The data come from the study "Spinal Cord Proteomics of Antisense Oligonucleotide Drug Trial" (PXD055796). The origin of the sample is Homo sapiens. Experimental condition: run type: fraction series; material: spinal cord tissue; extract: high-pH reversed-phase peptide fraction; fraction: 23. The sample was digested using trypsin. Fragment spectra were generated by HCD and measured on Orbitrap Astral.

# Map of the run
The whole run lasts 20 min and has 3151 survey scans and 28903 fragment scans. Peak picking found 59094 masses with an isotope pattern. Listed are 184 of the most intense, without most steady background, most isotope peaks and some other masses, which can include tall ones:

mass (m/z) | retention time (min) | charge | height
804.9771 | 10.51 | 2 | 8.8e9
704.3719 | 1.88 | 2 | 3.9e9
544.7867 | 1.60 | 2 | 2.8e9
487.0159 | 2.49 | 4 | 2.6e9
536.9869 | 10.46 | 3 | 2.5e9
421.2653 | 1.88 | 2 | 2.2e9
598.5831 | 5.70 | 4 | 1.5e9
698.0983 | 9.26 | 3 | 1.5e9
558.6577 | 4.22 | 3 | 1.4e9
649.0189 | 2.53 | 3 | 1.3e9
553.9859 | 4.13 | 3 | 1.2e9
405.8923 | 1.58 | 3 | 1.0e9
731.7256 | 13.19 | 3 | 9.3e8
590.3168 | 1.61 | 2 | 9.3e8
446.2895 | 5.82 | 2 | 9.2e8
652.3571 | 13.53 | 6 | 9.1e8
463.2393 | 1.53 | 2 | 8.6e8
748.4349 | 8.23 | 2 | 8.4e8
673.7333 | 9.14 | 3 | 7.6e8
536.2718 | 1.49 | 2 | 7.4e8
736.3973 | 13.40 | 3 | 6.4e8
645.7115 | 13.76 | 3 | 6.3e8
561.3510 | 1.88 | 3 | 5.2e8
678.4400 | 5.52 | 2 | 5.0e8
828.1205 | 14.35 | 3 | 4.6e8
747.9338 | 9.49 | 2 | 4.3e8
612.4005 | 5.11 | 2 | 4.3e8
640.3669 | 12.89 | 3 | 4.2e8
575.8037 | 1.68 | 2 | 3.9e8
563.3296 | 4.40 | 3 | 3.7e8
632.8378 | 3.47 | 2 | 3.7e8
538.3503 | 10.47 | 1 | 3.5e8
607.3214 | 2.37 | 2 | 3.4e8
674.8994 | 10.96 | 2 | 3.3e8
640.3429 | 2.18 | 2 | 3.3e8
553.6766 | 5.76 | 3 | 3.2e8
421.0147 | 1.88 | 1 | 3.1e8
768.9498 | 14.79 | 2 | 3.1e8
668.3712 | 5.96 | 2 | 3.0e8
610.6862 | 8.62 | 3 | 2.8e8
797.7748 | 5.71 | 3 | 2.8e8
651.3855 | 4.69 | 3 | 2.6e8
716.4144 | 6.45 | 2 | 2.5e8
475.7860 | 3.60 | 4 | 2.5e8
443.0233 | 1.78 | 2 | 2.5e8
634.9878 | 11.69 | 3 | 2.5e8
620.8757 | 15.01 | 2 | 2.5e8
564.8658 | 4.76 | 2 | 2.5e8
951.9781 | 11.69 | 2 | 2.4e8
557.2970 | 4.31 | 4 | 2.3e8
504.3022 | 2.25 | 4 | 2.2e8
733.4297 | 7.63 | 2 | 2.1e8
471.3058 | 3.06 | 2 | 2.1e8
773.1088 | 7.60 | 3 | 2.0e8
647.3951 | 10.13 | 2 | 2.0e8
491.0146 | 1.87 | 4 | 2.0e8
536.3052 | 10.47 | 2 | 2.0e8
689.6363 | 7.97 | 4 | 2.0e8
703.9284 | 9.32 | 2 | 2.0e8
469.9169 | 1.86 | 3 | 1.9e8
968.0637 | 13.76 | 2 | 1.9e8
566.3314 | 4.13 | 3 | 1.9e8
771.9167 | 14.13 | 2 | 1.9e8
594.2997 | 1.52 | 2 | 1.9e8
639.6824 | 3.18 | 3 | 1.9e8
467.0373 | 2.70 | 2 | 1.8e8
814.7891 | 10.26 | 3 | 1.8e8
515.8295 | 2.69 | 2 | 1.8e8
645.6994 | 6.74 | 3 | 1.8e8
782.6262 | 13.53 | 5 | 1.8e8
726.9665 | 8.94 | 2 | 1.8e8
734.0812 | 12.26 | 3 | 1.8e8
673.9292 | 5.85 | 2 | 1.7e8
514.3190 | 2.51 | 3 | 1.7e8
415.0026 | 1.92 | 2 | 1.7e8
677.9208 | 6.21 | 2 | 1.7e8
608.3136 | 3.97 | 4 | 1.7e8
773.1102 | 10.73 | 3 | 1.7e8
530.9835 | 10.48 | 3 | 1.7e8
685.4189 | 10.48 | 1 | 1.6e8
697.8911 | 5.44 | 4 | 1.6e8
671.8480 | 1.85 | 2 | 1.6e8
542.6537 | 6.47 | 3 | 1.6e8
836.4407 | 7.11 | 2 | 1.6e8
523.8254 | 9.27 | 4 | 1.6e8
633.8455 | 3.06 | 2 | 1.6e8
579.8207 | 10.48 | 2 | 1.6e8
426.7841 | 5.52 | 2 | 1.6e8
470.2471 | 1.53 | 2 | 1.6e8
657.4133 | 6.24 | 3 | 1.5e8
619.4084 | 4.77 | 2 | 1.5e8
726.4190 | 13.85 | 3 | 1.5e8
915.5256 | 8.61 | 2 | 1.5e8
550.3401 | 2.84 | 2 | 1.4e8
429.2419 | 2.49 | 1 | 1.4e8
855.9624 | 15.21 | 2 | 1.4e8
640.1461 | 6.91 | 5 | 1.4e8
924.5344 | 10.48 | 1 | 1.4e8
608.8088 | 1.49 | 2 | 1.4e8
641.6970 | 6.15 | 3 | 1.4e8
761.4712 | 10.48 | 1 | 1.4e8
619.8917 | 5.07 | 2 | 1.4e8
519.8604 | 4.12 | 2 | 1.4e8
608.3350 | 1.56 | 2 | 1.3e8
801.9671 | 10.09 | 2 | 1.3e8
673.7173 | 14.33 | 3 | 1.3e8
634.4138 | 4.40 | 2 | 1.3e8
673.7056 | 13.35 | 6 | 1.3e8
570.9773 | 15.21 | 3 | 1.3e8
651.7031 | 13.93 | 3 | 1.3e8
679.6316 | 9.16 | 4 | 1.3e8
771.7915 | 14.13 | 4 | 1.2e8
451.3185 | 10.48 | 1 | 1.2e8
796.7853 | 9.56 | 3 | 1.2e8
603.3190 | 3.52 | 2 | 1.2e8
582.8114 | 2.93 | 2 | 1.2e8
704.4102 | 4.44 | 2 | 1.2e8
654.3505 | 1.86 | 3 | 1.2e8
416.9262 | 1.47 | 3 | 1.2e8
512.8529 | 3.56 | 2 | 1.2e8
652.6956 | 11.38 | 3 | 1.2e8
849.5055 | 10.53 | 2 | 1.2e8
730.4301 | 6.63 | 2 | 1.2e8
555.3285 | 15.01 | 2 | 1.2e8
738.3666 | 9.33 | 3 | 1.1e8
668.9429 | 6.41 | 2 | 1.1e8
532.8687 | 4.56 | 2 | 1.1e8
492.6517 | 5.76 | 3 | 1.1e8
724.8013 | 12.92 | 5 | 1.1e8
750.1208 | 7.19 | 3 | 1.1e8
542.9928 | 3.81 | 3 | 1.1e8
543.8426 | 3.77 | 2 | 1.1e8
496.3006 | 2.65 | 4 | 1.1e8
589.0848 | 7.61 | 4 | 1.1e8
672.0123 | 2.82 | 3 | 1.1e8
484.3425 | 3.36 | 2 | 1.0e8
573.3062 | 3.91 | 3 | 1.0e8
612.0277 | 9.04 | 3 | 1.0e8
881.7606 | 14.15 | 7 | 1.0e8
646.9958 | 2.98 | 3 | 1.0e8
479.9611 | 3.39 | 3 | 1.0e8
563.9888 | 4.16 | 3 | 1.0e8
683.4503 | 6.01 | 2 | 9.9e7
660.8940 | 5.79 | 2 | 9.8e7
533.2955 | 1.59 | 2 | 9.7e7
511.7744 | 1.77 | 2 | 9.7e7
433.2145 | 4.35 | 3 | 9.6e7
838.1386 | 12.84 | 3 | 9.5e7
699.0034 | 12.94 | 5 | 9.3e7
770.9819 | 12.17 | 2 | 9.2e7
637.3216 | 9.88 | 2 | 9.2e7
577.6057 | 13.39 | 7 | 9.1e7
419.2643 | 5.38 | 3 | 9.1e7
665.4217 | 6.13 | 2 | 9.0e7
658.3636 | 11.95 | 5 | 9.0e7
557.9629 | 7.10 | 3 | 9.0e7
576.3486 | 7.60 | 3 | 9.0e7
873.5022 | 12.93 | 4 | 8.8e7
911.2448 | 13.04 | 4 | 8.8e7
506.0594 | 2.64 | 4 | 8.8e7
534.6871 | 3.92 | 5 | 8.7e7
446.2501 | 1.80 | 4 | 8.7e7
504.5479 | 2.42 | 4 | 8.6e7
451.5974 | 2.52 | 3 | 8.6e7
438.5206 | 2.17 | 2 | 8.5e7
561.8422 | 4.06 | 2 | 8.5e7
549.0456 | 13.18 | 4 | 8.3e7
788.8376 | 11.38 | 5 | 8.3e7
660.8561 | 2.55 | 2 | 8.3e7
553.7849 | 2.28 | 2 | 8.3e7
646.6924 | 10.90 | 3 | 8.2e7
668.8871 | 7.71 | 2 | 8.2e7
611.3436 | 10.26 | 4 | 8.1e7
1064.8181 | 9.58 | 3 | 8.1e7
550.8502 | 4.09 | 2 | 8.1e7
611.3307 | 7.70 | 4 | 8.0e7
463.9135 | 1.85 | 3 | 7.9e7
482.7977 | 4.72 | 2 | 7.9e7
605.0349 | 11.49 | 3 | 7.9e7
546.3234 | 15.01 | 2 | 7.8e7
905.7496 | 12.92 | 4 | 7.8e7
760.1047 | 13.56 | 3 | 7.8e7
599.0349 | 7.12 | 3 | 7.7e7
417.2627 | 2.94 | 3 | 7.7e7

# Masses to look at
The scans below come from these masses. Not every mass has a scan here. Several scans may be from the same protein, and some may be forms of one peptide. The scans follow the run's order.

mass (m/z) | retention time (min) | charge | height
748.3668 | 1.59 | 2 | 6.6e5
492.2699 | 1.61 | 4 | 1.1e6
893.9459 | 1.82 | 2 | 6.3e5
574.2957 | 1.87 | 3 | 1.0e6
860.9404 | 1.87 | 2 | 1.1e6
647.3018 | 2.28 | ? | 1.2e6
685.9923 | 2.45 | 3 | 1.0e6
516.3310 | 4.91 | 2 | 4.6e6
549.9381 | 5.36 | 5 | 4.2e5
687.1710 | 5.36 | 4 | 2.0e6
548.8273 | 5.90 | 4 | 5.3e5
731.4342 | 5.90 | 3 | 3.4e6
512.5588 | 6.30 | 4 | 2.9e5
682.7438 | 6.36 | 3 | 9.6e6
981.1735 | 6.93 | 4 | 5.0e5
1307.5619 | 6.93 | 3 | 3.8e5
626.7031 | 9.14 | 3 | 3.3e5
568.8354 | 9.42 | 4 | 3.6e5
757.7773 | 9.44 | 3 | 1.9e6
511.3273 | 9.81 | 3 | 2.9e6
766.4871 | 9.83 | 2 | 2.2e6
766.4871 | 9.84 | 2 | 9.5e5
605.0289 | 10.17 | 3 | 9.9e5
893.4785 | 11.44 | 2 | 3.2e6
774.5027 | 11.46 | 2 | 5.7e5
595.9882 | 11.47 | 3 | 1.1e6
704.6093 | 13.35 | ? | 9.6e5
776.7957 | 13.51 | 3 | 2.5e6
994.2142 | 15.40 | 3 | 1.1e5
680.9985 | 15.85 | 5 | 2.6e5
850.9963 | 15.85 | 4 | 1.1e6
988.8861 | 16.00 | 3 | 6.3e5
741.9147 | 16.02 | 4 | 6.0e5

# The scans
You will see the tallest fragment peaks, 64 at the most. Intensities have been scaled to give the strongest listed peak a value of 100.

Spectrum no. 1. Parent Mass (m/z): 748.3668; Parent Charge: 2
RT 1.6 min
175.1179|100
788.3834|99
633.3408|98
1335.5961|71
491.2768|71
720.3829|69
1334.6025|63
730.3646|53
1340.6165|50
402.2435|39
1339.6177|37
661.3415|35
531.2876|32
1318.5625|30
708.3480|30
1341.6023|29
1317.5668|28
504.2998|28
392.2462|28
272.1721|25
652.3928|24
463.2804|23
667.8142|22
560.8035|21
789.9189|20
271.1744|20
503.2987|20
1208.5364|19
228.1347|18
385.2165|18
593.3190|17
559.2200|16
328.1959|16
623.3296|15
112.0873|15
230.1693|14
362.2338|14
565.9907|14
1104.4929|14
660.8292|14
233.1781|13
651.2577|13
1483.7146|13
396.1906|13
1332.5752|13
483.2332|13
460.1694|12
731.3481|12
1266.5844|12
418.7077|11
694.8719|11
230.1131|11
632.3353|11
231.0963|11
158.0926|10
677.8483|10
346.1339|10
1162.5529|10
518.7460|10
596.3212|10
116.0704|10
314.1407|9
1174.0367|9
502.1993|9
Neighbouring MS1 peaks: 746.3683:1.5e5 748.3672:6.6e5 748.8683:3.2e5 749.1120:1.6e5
Labelled peaks:
mz,ion
175.12,y1
402.24,y4
531.29,y5
788.38,y7
1104.49,y11
392.25,b1
593.32,b4
708.35,b5
1208.54,b10
158.09,y1-NH3
271.17,y2-NH3
328.20,y3-NH3
385.22,y4-NH3
228.13,internal GGL
112.09,immonium R-NH3
Call: [TMTpro]-SGSGDQEEGGLR, 0.99

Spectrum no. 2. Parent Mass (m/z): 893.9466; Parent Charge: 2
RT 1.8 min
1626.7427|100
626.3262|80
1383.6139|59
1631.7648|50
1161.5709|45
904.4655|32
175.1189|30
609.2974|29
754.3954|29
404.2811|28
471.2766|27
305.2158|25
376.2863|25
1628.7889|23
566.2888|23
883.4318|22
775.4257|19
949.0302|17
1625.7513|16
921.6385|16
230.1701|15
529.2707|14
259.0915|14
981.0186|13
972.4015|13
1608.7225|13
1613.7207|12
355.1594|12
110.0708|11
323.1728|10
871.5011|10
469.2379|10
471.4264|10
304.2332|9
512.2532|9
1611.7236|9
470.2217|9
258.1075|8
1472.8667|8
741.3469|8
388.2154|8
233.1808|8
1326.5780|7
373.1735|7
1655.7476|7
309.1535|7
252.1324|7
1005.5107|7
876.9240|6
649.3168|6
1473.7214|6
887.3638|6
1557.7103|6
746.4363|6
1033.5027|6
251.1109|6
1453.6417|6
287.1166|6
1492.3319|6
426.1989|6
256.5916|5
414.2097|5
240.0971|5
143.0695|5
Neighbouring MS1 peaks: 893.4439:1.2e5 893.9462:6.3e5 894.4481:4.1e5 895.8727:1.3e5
Labelled peaks:
mz,ion
175.12,y1
529.27,y5
626.33,y6
754.40,y7
883.43,y8
1326.58,y13
1383.61,y14
404.28,b1
775.43,b6
904.47,b7
1033.50,b8
1161.57,b9
414.21,y4-H2O
512.25,y5-NH3
609.30,y6-NH3
376.29,a1
1005.51,a8
240.10,internal EQ-H2O
252.13,internal PPG
258.11,internal EQ
259.09,internal EE
323.17,internal QPP
355.16,internal EQP
305.22,cleaved tag
Call: [TMTpro]-VGGEGAEEQPPGAER, 0.99

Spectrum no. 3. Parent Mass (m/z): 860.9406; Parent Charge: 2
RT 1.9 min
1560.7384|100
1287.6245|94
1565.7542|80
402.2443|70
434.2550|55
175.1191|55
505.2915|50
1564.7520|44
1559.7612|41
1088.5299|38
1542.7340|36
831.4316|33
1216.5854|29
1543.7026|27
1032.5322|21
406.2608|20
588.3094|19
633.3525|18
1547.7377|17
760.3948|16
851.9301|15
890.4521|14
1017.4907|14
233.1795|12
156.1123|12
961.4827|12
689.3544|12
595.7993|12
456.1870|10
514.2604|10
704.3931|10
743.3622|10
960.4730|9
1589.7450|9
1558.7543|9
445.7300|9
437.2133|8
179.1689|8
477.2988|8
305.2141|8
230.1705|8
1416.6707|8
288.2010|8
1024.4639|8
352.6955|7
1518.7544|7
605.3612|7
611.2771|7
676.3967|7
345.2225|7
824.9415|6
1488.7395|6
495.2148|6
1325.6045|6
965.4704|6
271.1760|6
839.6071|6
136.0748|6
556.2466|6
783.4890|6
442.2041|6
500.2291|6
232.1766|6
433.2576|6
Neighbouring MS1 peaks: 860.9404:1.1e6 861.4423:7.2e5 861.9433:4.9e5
Labelled peaks:
mz,ion
175.12,y1
288.20,y2
345.22,y3
402.24,y4
588.31,y6
689.35,y7
760.39,y8
831.43,y9
960.47,y10
1017.49,y11
1088.53,y12
1216.59,y13
1287.62,y14
434.26,b1
505.29,b2
633.35,b3
704.39,b4
890.45,b6
961.48,b7
1032.53,b8
271.18,y2-NH3
514.26,y5-NH3
743.36,y8-NH3
1416.67,b13-NH3
406.26,a1
477.30,a2
605.36,a3
676.40,a4
851.93,prec-H2O++
305.21,cleaved tag
Call: [TMTpro]-EAQAGEAATGEGGLR, 0.99

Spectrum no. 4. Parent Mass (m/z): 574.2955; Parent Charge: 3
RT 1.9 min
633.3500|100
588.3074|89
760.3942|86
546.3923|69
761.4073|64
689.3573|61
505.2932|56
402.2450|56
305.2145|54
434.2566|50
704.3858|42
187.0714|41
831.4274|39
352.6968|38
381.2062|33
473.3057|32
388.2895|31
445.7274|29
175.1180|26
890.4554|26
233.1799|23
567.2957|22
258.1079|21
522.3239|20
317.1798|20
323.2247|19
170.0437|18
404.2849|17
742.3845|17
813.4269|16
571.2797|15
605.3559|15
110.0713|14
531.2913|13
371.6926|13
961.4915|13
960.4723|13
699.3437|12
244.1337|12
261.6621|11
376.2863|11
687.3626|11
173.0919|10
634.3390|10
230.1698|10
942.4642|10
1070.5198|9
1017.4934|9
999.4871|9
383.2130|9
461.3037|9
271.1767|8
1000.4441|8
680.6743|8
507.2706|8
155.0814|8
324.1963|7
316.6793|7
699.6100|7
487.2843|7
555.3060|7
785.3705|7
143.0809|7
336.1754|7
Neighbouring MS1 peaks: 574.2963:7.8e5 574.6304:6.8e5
Same neutral mass as scan 3, at another charge and at about the same time. The peaks in common include that scan's y1, y4, y6, y7, y8, y9, y10 and y11.
Labelled peaks:
mz,ion
175.12,y1
402.25,y4
531.29,y5
588.31,y6
689.36,y7
760.39,y8
831.43,y9
960.47,y10
1017.49,y11
434.26,b1
505.29,b2
633.35,b3
704.39,b4
761.41,b5
890.46,b6
961.49,b7
271.18,y2-NH3
571.28,y6-NH3
336.18,y7-H2O++
742.38,y8-H2O
371.69,y8-H2O++
813.43,y9-H2O
942.46,y10-H2O
999.49,y11-H2O
1070.52,y12-H2O
487.28,b2-H2O
687.36,b4-NH3
605.36,a3
143.08,internal AA
155.08,internal AT-H2O
173.09,internal AT
187.07,internal GE
258.11,internal AGE
305.21,cleaved tag
Call: [TMTpro]-EAQAGEAATGEGGLR, 0.99

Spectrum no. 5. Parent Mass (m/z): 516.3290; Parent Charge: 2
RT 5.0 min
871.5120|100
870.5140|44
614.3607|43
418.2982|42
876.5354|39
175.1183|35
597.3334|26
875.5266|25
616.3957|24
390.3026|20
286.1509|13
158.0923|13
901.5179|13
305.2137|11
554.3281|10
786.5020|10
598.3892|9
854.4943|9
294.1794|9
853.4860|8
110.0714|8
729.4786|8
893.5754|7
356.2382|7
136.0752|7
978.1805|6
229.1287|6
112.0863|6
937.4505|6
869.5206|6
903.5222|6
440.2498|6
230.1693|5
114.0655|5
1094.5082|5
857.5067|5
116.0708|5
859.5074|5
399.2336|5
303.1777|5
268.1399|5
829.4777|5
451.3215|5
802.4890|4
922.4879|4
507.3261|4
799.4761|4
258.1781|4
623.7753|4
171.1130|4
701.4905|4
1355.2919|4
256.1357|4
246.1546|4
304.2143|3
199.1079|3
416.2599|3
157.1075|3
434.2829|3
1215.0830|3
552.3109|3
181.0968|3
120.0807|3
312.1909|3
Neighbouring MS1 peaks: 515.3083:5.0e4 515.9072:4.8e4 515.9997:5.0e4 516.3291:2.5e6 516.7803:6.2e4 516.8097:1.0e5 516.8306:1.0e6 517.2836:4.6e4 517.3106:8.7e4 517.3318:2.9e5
Labelled peaks:
mz,ion
175.12,y1
246.15,y2
303.18,y3
416.26,y4
614.36,y6
418.30,b1
616.40,b3
729.48,b4
786.50,b5
157.11,y1-H2O
158.09,y1-NH3
229.13,y2-NH3
286.15,y3-NH3
399.23,y4-NH3
597.33,y6-NH3
598.39,b3-H2O
390.30,a1
701.49,a4
507.33,prec-H2O++
294.18,internal PTL-H2O
312.19,internal PTL
440.25,internal PTLGA
112.09,immonium R-NH3
305.21,cleaved tag
Call: [TMTpro]-LPTLGAR, 0.95

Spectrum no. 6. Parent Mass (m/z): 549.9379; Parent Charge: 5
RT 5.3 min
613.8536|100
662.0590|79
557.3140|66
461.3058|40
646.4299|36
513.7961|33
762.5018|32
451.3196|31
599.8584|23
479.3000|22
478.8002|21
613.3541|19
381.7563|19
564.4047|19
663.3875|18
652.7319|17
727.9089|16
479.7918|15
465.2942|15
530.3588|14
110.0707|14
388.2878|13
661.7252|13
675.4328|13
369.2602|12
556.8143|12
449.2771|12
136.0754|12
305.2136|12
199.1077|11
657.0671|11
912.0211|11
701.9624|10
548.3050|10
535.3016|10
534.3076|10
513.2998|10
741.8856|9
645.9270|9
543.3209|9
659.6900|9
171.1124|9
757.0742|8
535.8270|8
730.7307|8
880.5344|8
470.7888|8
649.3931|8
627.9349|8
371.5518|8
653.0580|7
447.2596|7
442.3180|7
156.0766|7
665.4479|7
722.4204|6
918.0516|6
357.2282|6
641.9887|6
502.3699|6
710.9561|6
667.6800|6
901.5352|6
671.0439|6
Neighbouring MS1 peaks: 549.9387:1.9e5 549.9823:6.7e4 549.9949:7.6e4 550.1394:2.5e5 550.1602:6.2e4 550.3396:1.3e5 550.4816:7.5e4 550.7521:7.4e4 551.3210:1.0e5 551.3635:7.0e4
Labelled peaks:
mz,ion
451.32,y1
564.40,y2
665.45,y3
762.50,y4
381.76,y4++
646.43,y6++
710.96,y7++
369.26,b1++
449.28,b2++
513.80,b3++
557.31,b4++
613.85,b5++
663.39,b6++
727.91,b7++
662.06,b9+++
548.31,b4-H2O++
171.11,internal PT-CO
199.11,internal PT
530.36,internal PK[TMTpro]
305.21,cleaved tag
Call: [TMTpro]-K[TMTpro]C[Carbamidomethyl]ESIVEPK[TMTpro]PTLK[TMTpro], 0.99

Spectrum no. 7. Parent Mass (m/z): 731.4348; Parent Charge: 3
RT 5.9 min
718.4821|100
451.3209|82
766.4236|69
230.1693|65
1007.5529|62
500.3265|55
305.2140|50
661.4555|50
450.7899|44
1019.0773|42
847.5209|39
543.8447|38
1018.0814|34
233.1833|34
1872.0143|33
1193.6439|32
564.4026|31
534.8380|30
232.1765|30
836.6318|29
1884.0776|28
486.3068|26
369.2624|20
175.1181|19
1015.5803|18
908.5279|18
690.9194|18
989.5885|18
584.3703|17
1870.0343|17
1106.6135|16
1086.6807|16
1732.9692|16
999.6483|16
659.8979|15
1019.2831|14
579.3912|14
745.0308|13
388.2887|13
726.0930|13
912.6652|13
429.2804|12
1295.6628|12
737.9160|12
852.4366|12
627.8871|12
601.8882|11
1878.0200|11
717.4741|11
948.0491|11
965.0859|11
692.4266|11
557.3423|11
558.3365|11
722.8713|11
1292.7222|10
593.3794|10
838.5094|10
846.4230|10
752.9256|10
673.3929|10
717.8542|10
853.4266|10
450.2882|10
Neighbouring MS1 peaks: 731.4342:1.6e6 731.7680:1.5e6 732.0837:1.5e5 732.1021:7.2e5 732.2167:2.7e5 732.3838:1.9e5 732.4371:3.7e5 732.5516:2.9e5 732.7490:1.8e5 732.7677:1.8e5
Labelled peaks:
mz,ion
451.32,y1
564.40,y2
661.46,y3
718.48,y4
847.52,y5
1007.55,y6
1106.61,y7
1193.64,y8
1292.72,y9
369.26,b1++
450.79,b2++
999.65,b3
500.33,b3++
1086.68,b4
543.84,b4++
593.38,b5++
673.39,b6++
737.92,b7++
766.42,b8++
534.84,b4-H2O++
584.37,b5-H2O++
305.21,cleaved tag
Call: [TMTpro]-K[TMTpro]YVSVC[Carbamidomethyl]EGPLK[TMTpro], 0.99

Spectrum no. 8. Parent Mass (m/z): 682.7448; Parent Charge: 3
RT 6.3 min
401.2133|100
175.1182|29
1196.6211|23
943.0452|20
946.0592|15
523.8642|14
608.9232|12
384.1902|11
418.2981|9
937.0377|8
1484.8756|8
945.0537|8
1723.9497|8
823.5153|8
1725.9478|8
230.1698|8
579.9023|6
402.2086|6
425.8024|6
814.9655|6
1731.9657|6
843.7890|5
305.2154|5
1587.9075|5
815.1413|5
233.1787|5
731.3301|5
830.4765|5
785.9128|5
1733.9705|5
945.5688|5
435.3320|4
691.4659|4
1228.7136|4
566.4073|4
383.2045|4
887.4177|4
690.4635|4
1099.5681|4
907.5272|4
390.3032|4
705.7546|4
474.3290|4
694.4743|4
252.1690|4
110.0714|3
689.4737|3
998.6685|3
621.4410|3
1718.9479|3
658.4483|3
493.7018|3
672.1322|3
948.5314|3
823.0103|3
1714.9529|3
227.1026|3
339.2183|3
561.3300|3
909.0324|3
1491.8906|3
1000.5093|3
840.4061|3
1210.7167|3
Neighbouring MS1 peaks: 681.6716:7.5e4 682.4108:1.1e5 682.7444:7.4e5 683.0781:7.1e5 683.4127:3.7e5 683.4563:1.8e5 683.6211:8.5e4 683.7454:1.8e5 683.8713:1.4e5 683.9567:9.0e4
Labelled peaks:
mz,ion
175.12,y1
401.21,y3
731.33,y6
887.42,y8
1000.51,y9
1099.57,y10
1196.62,y11
814.97,y12++
418.30,b1
425.80,b2++
474.33,b3++
523.86,b4++
608.92,b6++
658.45,b7++
823.52,b10++
383.20,y3-H2O
384.19,y3-NH3
390.30,a1
227.10,internal PE
305.22,cleaved tag
Call: [TMTpro]-LK[TMTpro]PVIGVNTDPER, 0.99

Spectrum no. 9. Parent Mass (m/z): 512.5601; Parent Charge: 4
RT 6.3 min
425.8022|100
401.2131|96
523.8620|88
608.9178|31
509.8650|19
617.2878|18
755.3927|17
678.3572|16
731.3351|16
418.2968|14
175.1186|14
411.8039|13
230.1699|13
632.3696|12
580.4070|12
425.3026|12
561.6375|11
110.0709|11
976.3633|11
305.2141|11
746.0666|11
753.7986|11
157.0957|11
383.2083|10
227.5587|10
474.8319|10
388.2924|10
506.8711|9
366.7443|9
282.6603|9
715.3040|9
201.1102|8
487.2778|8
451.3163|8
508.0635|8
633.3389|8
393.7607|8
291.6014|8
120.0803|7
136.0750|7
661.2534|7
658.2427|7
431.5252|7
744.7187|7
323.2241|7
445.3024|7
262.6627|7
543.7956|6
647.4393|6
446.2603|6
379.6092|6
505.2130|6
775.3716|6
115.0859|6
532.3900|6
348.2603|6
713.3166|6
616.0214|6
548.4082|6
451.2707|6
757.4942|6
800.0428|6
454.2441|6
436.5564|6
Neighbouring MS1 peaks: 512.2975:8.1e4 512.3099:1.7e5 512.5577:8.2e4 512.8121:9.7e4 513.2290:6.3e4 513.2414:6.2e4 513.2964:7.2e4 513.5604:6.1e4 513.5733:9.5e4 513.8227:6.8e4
Labelled peaks:
mz,ion
175.12,y1
401.21,y3
201.11,y3++
617.29,y5
731.34,y6
418.30,b1
425.80,b2++
523.86,b4++
580.41,b5++
608.92,b6++
383.21,y3-H2O
713.32,y6-H2O
157.10,internal GV
305.21,cleaved tag
Call: [TMTpro]-LK[TMTpro]PVIGVNTDPER at M+1, 0.99

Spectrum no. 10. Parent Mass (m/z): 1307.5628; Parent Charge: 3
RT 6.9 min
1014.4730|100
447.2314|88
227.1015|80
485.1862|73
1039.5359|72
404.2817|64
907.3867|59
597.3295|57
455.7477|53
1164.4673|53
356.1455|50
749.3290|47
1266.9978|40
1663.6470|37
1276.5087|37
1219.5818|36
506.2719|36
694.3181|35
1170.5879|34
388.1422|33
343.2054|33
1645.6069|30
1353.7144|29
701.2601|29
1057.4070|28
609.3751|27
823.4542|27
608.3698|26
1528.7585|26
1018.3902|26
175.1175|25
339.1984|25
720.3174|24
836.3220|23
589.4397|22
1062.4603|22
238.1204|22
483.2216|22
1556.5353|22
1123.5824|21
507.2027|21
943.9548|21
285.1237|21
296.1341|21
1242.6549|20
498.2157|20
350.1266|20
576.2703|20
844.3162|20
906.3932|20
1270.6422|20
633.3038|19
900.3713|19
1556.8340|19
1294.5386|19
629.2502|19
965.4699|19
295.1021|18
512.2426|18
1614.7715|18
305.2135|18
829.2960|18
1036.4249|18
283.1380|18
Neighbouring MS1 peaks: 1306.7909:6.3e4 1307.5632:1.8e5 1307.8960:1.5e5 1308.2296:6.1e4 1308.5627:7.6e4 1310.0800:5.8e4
Labelled peaks:
mz,ion
175.12,y1
447.23,y5
576.27,y6
633.30,y7
720.32,y8
906.39,y10
1164.47,y12
1018.39,y19++
404.28,b1
608.37,b3
823.45,b5
1039.54,b7
1170.59,b8
1276.51,y13-NH3
1663.65,y16-NH3
1267.00,y25-NH3++
356.15,internal PEE
485.19,internal PEEE
305.21,cleaved tag
609.38,b3 isotope
Call: [TMTpro]-VGFSQSEMVTGEGSPSPEEEEEEEEEGSGEGASGR at M+1, 0.90

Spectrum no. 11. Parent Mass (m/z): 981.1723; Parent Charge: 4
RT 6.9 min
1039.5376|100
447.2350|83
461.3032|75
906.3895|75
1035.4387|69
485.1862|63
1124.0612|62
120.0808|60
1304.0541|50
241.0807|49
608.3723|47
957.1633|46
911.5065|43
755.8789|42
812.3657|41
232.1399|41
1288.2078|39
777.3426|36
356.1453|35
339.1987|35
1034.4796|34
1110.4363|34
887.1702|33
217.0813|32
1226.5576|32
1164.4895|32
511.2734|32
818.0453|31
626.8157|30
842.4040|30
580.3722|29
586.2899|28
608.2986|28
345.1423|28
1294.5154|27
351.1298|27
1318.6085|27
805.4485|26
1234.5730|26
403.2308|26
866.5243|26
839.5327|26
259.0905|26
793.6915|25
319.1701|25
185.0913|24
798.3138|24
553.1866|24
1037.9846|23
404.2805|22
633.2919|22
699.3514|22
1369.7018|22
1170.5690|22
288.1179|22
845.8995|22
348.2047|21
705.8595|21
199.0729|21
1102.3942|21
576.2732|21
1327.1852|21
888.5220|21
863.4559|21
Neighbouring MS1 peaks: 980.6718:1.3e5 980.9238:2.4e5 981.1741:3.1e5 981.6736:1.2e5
Labelled peaks:
mz,ion
232.14,y2
319.17,y3
447.24,y5
576.27,y6
633.29,y7
777.34,y9
906.39,y10
1035.44,y11
1164.49,y12
1110.44,y21++
404.28,b1
461.30,b2
608.37,b3
1039.54,b7
1170.57,b8
805.45,b5-H2O
580.37,a3
288.12,internal TGE
345.14,internal QSE
356.15,internal PEE
485.19,internal PEEE
120.08,immonium F
Call: [TMTpro]-VGFSQSEMVTGEGSPSPEEEEEEEEEGSGEGASGR at M+2, 0.90

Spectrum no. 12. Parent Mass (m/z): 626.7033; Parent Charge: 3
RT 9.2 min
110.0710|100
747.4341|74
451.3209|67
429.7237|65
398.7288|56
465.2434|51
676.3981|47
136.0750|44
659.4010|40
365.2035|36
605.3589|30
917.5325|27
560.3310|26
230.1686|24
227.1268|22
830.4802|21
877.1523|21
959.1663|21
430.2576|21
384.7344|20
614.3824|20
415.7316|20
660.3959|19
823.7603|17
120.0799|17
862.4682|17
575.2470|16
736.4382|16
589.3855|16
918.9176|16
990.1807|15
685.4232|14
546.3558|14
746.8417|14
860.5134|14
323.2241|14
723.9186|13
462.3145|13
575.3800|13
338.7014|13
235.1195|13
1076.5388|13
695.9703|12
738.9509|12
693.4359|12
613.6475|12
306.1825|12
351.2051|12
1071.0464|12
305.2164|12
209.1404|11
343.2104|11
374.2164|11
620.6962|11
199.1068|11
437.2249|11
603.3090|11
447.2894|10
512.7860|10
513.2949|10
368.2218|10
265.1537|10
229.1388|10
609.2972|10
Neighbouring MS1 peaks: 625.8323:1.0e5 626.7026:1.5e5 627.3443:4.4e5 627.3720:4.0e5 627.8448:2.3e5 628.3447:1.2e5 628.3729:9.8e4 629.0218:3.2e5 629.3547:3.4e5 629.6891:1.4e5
Labelled peaks:
mz,ion
451.32,y1
614.38,y2
685.42,y3
343.21,y3++
447.29,b2
605.36,b4
676.40,b5
747.43,b6
860.51,b7
917.53,b8
620.70,prec-H2O+++
136.08,immonium Y
305.22,cleaved tag
Call: [TMTpro]-AAGTAAIGYLAYK[TMTpro], 0.99

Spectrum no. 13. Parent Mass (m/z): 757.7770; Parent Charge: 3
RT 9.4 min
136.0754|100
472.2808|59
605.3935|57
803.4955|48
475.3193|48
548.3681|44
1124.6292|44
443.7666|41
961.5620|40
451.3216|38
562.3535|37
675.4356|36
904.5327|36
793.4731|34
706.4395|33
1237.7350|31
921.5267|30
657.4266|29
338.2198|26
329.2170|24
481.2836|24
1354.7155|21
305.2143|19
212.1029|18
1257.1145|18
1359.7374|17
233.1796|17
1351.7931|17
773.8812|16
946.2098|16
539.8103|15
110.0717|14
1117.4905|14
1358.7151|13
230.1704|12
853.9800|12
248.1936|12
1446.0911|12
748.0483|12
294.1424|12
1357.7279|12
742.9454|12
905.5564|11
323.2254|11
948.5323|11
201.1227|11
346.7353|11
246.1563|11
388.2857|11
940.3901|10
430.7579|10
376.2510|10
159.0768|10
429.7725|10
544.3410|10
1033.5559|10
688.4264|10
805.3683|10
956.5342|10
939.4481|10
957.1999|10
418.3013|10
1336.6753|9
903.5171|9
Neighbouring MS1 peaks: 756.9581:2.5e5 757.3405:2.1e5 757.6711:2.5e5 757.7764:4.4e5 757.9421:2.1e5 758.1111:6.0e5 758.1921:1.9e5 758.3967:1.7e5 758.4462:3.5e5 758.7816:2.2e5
Labelled peaks:
mz,ion
451.32,y1
548.37,y2
605.39,y3
706.44,y4
793.47,y5
921.53,y6
948.53,y15++
376.25,b1
475.32,b2
562.35,b3
675.44,b4
803.50,b5
904.53,b6
961.56,b7
1124.63,b8
688.43,y4-H2O
903.52,y6-H2O
544.34,b3-H2O
657.43,b4-H2O
159.08,internal TG
201.12,internal SI
136.08,immonium Y
305.21,cleaved tag
Call: [TMTpro]-AVSIQTGYLIQSTGPK[TMTpro], 0.99

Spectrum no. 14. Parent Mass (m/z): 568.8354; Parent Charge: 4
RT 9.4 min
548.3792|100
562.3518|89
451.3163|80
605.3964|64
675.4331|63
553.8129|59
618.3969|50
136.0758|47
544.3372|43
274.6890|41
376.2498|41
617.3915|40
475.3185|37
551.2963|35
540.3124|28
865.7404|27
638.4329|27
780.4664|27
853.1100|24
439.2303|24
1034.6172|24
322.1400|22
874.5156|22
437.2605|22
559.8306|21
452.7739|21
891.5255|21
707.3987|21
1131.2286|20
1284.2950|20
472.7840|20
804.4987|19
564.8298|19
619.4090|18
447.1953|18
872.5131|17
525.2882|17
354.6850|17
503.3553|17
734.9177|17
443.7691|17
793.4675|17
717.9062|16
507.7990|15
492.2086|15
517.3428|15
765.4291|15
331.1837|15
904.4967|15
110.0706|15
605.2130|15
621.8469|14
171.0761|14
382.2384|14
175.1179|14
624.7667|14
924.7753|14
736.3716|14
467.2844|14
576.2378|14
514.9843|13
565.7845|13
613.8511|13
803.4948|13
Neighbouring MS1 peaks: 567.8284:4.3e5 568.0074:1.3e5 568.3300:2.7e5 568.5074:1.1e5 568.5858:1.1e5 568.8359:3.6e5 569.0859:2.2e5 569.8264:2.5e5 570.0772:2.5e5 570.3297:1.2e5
Labelled peaks:
mz,ion
451.32,y1
548.38,y2
274.69,y2++
605.40,y3
793.47,y5
1034.62,y7
734.92,y11++
376.25,b1
475.32,b2
562.35,b3
675.43,b4
803.49,b5
904.50,y6-NH3
544.34,b3-H2O
322.14,internal TGY
136.08,immonium Y
804.50,b5 isotope
Call: [TMTpro]-AVSIQTGYLIQSTGPK[TMTpro] at M+1, 0.99

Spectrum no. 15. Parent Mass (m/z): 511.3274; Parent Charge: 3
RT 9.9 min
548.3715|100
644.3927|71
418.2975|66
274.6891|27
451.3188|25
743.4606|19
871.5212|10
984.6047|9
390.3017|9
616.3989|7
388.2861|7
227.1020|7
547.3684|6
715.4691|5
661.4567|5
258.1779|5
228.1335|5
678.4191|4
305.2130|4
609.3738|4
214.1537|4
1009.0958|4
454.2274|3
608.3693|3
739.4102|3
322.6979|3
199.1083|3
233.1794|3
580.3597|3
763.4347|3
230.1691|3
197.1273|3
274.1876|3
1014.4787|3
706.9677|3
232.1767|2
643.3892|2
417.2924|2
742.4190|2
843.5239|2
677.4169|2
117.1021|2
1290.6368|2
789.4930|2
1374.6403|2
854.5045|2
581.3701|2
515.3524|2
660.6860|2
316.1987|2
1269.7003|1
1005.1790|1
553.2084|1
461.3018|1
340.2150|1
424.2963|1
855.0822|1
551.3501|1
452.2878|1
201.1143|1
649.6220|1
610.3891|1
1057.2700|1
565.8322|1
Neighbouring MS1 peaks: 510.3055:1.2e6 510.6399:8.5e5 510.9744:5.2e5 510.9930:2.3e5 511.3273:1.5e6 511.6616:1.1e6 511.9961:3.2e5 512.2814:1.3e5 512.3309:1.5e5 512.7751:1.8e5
Labelled peaks:
mz,ion
451.32,y1
548.37,y2
274.69,y2++
661.46,y3
418.30,b1
515.35,b2
644.39,b3
743.46,b4
871.52,b5
984.60,b6
390.30,a1
616.40,a3
715.47,a4
843.52,a5
199.11,internal PE-CO
227.10,internal PE
228.13,internal VQ
454.23,internal PEVQ
305.21,cleaved tag
Call: [TMTpro]-LPEVQLPK[TMTpro], 0.99

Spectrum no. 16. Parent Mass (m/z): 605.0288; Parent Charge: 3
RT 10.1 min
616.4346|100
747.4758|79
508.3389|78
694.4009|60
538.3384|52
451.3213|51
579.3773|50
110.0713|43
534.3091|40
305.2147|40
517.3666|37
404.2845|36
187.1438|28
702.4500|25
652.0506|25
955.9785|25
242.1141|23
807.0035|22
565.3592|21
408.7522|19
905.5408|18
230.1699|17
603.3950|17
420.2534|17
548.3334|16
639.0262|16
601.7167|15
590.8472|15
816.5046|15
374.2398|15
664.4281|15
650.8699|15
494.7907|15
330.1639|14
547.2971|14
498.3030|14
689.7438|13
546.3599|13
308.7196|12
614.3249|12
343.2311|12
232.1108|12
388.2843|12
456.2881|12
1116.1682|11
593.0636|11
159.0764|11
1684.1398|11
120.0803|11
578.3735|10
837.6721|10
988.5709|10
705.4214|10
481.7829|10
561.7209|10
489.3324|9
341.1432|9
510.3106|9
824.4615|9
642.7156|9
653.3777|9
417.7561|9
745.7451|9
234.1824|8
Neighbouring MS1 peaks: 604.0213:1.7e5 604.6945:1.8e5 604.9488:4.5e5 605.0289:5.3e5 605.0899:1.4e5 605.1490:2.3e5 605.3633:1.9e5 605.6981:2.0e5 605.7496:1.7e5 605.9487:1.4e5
Labelled peaks:
mz,ion
451.32,y1
508.34,y2
579.38,y3
694.40,y4
404.28,b1
517.37,b2
616.43,b3
747.48,b4
905.54,b6
481.78,y7-NH3++
816.50,b5-H2O
988.57,b7-H2O
330.16,internal TLD
305.21,cleaved tag
Call: [TMTpro]-VIVMSATLDAGK[TMTpro], 0.99

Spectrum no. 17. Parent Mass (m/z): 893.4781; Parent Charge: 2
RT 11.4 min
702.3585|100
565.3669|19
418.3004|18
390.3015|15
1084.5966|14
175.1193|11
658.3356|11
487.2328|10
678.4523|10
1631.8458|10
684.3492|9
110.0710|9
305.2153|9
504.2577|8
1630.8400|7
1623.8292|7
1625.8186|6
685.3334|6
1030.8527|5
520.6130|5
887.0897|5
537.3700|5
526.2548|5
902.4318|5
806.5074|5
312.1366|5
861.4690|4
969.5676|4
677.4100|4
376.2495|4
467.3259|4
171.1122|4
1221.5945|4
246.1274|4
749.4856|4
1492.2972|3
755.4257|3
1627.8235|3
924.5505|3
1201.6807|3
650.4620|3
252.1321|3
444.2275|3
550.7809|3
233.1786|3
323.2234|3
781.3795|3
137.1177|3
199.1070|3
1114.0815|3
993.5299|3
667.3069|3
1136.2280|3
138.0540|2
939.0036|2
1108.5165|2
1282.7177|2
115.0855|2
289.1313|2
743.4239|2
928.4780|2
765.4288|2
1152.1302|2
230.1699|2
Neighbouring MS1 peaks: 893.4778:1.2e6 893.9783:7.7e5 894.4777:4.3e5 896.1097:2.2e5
Labelled peaks:
mz,ion
175.12,y1
504.26,y4
702.36,y6
1108.52,y10
1221.59,y11
418.30,b1
565.37,b2
678.45,b3
749.49,b4
806.51,b5
969.57,b6
1084.60,b7
1282.72,b9
289.13,y2-NH3
487.23,y4-NH3
684.35,y6-H2O
685.33,y6-NH3
390.30,a1
537.37,a2
650.46,a3
171.11,internal PT-CO
199.11,internal PT
305.22,cleaved tag
Call: [TMTpro]-LFLAGYDPTPTMR, 0.99

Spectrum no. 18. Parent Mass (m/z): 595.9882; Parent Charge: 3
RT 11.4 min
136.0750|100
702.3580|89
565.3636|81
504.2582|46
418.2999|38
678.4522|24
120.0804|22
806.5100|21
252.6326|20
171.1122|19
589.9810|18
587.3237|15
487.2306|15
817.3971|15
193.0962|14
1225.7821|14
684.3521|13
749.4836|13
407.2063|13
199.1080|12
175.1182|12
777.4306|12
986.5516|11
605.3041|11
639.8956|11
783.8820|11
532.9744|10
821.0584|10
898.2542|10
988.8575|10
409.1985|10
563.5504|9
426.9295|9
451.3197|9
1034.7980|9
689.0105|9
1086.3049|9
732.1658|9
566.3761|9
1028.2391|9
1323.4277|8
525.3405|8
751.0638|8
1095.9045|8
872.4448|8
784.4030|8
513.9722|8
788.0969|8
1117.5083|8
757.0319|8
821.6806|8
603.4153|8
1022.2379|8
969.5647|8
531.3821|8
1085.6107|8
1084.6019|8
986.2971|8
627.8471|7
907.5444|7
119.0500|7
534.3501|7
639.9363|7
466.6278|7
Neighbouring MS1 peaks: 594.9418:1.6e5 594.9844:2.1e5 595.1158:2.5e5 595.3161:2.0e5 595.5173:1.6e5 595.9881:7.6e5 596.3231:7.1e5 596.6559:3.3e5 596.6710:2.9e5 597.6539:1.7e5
Same neutral mass as scan 17, at another charge and at about the same time. Recurring here: scan 17's b3, b4, b5, b6, b7, y1, y4 and y6.
Labelled peaks:
mz,ion
175.12,y1
407.21,y3
504.26,y4
252.63,y4++
605.30,y5
702.36,y6
817.40,y7
409.20,y7++
418.30,b1
565.36,b2
678.45,b3
749.48,b4
806.51,b5
969.56,b6
1084.60,b7
487.23,y4-NH3
684.35,y6-H2O
589.98,prec-H2O+++
171.11,internal PT-CO
199.11,internal PT
120.08,immonium F
136.08,immonium Y
1085.61,b7 isotope
Call: [TMTpro]-LFLAGYDPTPTMR, 0.99

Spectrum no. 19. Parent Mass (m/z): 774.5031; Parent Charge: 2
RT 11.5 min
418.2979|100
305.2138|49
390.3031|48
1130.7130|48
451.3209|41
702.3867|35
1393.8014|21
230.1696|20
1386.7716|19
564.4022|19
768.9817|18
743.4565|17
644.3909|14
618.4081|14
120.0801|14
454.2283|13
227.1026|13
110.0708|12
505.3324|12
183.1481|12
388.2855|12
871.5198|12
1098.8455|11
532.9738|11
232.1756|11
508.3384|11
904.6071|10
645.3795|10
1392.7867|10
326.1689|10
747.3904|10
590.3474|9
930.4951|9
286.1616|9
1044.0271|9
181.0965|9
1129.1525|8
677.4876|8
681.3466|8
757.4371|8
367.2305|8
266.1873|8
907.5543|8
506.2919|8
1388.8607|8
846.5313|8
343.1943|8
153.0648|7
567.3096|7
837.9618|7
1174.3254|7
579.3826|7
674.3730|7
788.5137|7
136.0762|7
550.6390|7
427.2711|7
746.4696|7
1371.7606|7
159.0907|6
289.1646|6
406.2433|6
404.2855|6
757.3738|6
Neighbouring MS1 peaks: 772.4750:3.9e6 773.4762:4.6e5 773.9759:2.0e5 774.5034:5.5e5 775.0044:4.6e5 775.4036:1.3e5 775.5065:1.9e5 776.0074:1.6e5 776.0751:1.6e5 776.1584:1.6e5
Labelled peaks:
mz,ion
451.32,y1
564.40,y2
677.49,y3
904.61,y5
1130.71,y7
418.30,b1
644.39,b3
743.46,b4
871.52,b5
788.51,y4-NH3
390.30,a1
326.17,internal PEV
454.23,internal PEVQ
567.31,internal PEVQL
305.21,cleaved tag
Call: [TMTpro]-LPEVQLLK[TMTpro], 0.99

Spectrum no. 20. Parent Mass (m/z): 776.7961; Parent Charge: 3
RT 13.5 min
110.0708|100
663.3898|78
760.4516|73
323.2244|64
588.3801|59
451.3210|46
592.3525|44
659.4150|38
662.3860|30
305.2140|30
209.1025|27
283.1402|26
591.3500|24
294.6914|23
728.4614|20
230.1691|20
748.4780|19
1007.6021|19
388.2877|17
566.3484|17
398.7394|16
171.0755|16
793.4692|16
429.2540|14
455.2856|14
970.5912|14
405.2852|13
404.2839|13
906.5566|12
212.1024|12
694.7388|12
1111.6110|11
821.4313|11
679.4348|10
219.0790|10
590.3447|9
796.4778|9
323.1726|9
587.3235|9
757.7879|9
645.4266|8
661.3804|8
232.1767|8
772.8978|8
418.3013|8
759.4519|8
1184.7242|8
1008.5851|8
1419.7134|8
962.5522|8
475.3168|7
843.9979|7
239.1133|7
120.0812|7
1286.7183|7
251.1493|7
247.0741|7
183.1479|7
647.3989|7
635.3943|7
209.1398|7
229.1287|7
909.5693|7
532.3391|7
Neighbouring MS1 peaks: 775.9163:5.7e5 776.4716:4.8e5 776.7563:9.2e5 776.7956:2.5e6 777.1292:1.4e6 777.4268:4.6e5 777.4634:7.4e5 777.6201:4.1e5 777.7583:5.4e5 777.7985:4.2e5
Labelled peaks:
mz,ion
451.32,y1
566.35,y2
679.43,y3
793.47,y4
906.56,y5
1007.60,y6
418.30,b1
532.34,b2
645.43,b3
760.45,b4
970.59,b6
1184.72,b8
759.45,b11-H2O++
110.07,immonium H
305.21,cleaved tag
Call: [TMTpro]-LNLDPLITHTLNLDK[TMTpro], 0.99

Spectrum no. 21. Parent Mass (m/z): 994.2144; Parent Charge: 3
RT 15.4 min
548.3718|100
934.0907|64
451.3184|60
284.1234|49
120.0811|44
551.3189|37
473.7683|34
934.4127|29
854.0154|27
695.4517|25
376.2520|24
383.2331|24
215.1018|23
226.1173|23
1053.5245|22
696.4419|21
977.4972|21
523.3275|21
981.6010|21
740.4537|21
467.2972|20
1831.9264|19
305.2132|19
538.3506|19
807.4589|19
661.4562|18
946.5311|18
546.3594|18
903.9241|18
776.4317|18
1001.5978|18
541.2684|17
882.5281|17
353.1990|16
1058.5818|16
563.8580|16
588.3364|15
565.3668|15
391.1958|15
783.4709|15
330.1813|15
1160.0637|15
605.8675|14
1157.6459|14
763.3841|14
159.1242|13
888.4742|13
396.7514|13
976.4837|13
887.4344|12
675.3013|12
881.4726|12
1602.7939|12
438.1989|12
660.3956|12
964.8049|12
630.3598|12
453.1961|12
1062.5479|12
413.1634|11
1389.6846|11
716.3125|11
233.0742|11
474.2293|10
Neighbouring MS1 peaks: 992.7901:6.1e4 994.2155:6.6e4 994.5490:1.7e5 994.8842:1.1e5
Labelled peaks:
mz,ion
451.32,y1
548.37,y2
695.45,y3
1058.58,y6
1157.65,y7
551.32,b2
776.43,b5
946.53,b7
383.23,y4-NH3++
630.36,b3-H2O
981.60,b8-CH4SO
523.33,a2
226.12,internal PGA
284.12,internal PAD
120.08,immonium F
305.21,cleaved tag
Call: [TMTpro]-M[Oxidation]VPGALGVPADLAPVDVEFSFPK[TMTpro], 0.90

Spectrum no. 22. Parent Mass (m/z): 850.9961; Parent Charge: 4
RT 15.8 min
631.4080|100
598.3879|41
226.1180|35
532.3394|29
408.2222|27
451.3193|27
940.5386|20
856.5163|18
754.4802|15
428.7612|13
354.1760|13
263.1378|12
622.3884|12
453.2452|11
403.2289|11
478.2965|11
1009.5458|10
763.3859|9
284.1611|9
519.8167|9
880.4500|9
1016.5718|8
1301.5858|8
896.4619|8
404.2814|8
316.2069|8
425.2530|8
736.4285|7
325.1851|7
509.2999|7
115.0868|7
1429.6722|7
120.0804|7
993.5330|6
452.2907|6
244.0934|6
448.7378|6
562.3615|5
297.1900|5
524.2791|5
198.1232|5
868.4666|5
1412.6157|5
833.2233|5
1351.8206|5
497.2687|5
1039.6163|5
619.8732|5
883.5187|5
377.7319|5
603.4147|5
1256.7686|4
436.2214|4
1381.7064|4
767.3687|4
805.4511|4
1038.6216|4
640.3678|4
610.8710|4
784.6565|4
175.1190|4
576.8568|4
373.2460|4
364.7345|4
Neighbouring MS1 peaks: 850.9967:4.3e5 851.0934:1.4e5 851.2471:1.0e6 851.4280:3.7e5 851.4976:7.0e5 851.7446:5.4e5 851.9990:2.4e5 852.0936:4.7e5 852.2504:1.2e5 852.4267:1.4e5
Labelled peaks:
mz,ion
451.32,y1
598.39,y2
754.48,y4
883.52,y5
940.54,y6
1039.62,y7
576.86,y8++
1016.57,y18++
404.28,b1
532.34,b2
631.41,b3
856.52,b5
1256.77,b9
1038.62,b7-H2O
1351.82,b10-H2O
603.41,a3
198.12,internal PQ-CO
226.12,internal PQ
244.09,internal GGE
325.19,internal QVP
354.18,internal PGAQ
453.25,internal QVPQ
524.28,internal PGAQVA
120.08,immonium F
Call: [TMTpro]-VQVPQVTLSLPGAQVAGGELLVGEGVFK[TMTpro], 0.90
Likely co-fragmented peptide: [TMTpro]-FGINC[Carbamidomethyl]LIQFEDFANANAFR/3 at m/z 851.10, with y1 175.12, b2 509.30, b3 622.39, b4 736.43, y7 763.39, b5 896.46, b6 1009.55, y11 1301.59

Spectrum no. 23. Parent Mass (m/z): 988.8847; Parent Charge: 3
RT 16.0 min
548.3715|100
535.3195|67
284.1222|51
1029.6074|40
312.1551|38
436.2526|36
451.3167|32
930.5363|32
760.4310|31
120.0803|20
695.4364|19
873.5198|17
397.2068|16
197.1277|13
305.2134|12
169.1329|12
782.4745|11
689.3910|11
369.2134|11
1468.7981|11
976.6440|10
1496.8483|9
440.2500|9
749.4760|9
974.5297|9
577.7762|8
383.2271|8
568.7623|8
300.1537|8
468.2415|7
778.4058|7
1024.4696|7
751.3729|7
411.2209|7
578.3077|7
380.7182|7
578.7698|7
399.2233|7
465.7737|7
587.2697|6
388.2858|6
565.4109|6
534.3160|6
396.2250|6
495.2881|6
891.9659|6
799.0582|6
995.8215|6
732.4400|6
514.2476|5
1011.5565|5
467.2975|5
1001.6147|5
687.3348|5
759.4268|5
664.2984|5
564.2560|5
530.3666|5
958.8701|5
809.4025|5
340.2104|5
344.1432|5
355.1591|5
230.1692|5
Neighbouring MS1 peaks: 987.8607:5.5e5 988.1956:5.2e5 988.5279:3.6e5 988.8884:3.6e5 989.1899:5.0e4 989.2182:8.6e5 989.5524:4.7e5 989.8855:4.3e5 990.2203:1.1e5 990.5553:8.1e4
Against scan 21, this peptide measures about 15.99 Da lighter. The peaks in common include scan 21's y1, y2 and y3. Moved by the same mass: scan 21's b2 to 535.32, b5 to 760.43, b7 to 930.54.
Labelled peaks:
mz,ion
451.32,y1
548.37,y2
695.44,y3
782.47,y4
1468.80,y10
436.25,b1
535.32,b2
689.39,b4
760.43,b5
873.52,b6
930.54,b7
1029.61,b8
1496.85,b13
383.23,y4-NH3++
732.44,a5
1001.61,a8
169.13,internal VP-CO
197.13,internal VP
284.12,internal PAD
300.15,internal ADL
312.16,internal PVD
344.14,internal DVE
396.23,internal PGALG
397.21,internal PADL
411.22,internal PVDV
468.24,internal PADLA
495.29,internal PGALGV
687.33,internal PVDVEF
120.08,immonium F
305.21,cleaved tag
Call: [TMTpro]-MVPGALGVPADLAPVDVEFSFPK[TMTpro], 0.99

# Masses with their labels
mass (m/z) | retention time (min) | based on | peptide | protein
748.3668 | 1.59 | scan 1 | [TMTpro]-SGSGDQEEGGLR | PRX
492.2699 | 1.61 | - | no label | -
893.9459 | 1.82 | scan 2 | [TMTpro]-VGGEGAEEQPPGAER | PRX
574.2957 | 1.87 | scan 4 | [TMTpro]-EAQAGEAATGEGGLR | PRX
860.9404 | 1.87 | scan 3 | [TMTpro]-EAQAGEAATGEGGLR | PRX
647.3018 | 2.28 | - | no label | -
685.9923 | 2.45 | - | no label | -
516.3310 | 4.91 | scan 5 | [TMTpro]-LPTLGAR | PRX
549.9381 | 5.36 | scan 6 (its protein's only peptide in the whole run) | [TMTpro]-K[TMTpro]C[Carbamidomethyl]ESIVEPK[TMTpro]PTLK[TMTpro] | P2RX7 (rests on one peptide)
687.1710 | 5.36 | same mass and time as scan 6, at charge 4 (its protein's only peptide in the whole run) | [TMTpro]-K[TMTpro]C[Carbamidomethyl]ESIVEPK[TMTpro]PTLK[TMTpro] | P2RX7 (rests on one peptide)
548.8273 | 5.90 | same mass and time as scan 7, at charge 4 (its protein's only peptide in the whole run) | [TMTpro]-K[TMTpro]YVSVC[Carbamidomethyl]EGPLK[TMTpro] | RIMOC1 (rests on one peptide)
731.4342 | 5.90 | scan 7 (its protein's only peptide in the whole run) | [TMTpro]-K[TMTpro]YVSVC[Carbamidomethyl]EGPLK[TMTpro] | RIMOC1 (rests on one peptide)
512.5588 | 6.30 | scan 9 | [TMTpro]-LK[TMTpro]PVIGVNTDPER at M+1 | NADK2
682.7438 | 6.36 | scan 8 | [TMTpro]-LK[TMTpro]PVIGVNTDPER | NADK2
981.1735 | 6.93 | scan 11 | [TMTpro]-VGFSQSEMVTGEGSPSPEEEEEEEEEGSGEGASGR at M+2 | PRX
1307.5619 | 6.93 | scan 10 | [TMTpro]-VGFSQSEMVTGEGSPSPEEEEEEEEEGSGEGASGR at M+1 | PRX
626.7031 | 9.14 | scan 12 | [TMTpro]-AAGTAAIGYLAYK[TMTpro] | CISD1
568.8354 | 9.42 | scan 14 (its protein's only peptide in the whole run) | [TMTpro]-AVSIQTGYLIQSTGPK[TMTpro] at M+1 | STARD10 (rests on one peptide)
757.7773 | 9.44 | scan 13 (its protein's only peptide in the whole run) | [TMTpro]-AVSIQTGYLIQSTGPK[TMTpro] | STARD10 (rests on one peptide)
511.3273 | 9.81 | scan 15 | [TMTpro]-LPEVQLPK[TMTpro] | PRX
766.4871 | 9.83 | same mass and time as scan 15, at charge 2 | [TMTpro]-LPEVQLPK[TMTpro] | PRX
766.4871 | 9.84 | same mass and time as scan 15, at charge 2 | [TMTpro]-LPEVQLPK[TMTpro] | PRX
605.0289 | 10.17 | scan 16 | [TMTpro]-VIVMSATLDAGK[TMTpro] | DHX15
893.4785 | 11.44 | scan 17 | [TMTpro]-LFLAGYDPTPTMR | VPS26A
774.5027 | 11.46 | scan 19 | [TMTpro]-LPEVQLLK[TMTpro] | PRX
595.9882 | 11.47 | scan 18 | [TMTpro]-LFLAGYDPTPTMR | VPS26A
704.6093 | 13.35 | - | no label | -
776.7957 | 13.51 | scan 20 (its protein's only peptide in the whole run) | [TMTpro]-LNLDPLITHTLNLDK[TMTpro] | ADH6 (rests on one peptide)
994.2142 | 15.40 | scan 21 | [TMTpro]-M[Oxidation]VPGALGVPADLAPVDVEFSFPK[TMTpro] | PRX
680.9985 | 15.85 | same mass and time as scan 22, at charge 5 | [TMTpro]-VQVPQVTLSLPGAQVAGGELLVGEGVFK[TMTpro] | PRX
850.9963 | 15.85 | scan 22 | [TMTpro]-VQVPQVTLSLPGAQVAGGELLVGEGVFK[TMTpro] | PRX
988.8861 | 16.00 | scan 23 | [TMTpro]-MVPGALGVPADLAPVDVEFSFPK[TMTpro] | PRX
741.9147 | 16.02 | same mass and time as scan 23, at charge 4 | [TMTpro]-MVPGALGVPADLAPVDVEFSFPK[TMTpro] | PRX

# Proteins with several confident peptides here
- Scans 1, 2, 3, 4, 5, 10, 11, 15, 19, 21, 22 and 23: 9 peptides of Periaxin (PRX, Q9BXM0). These scans cover residues 140-162, 517-524, 543-550, 1185-1212, 1230-1244, 1247-1253, 1256-1270, 1336-1370 and 1423-1434 of its 1461 residues.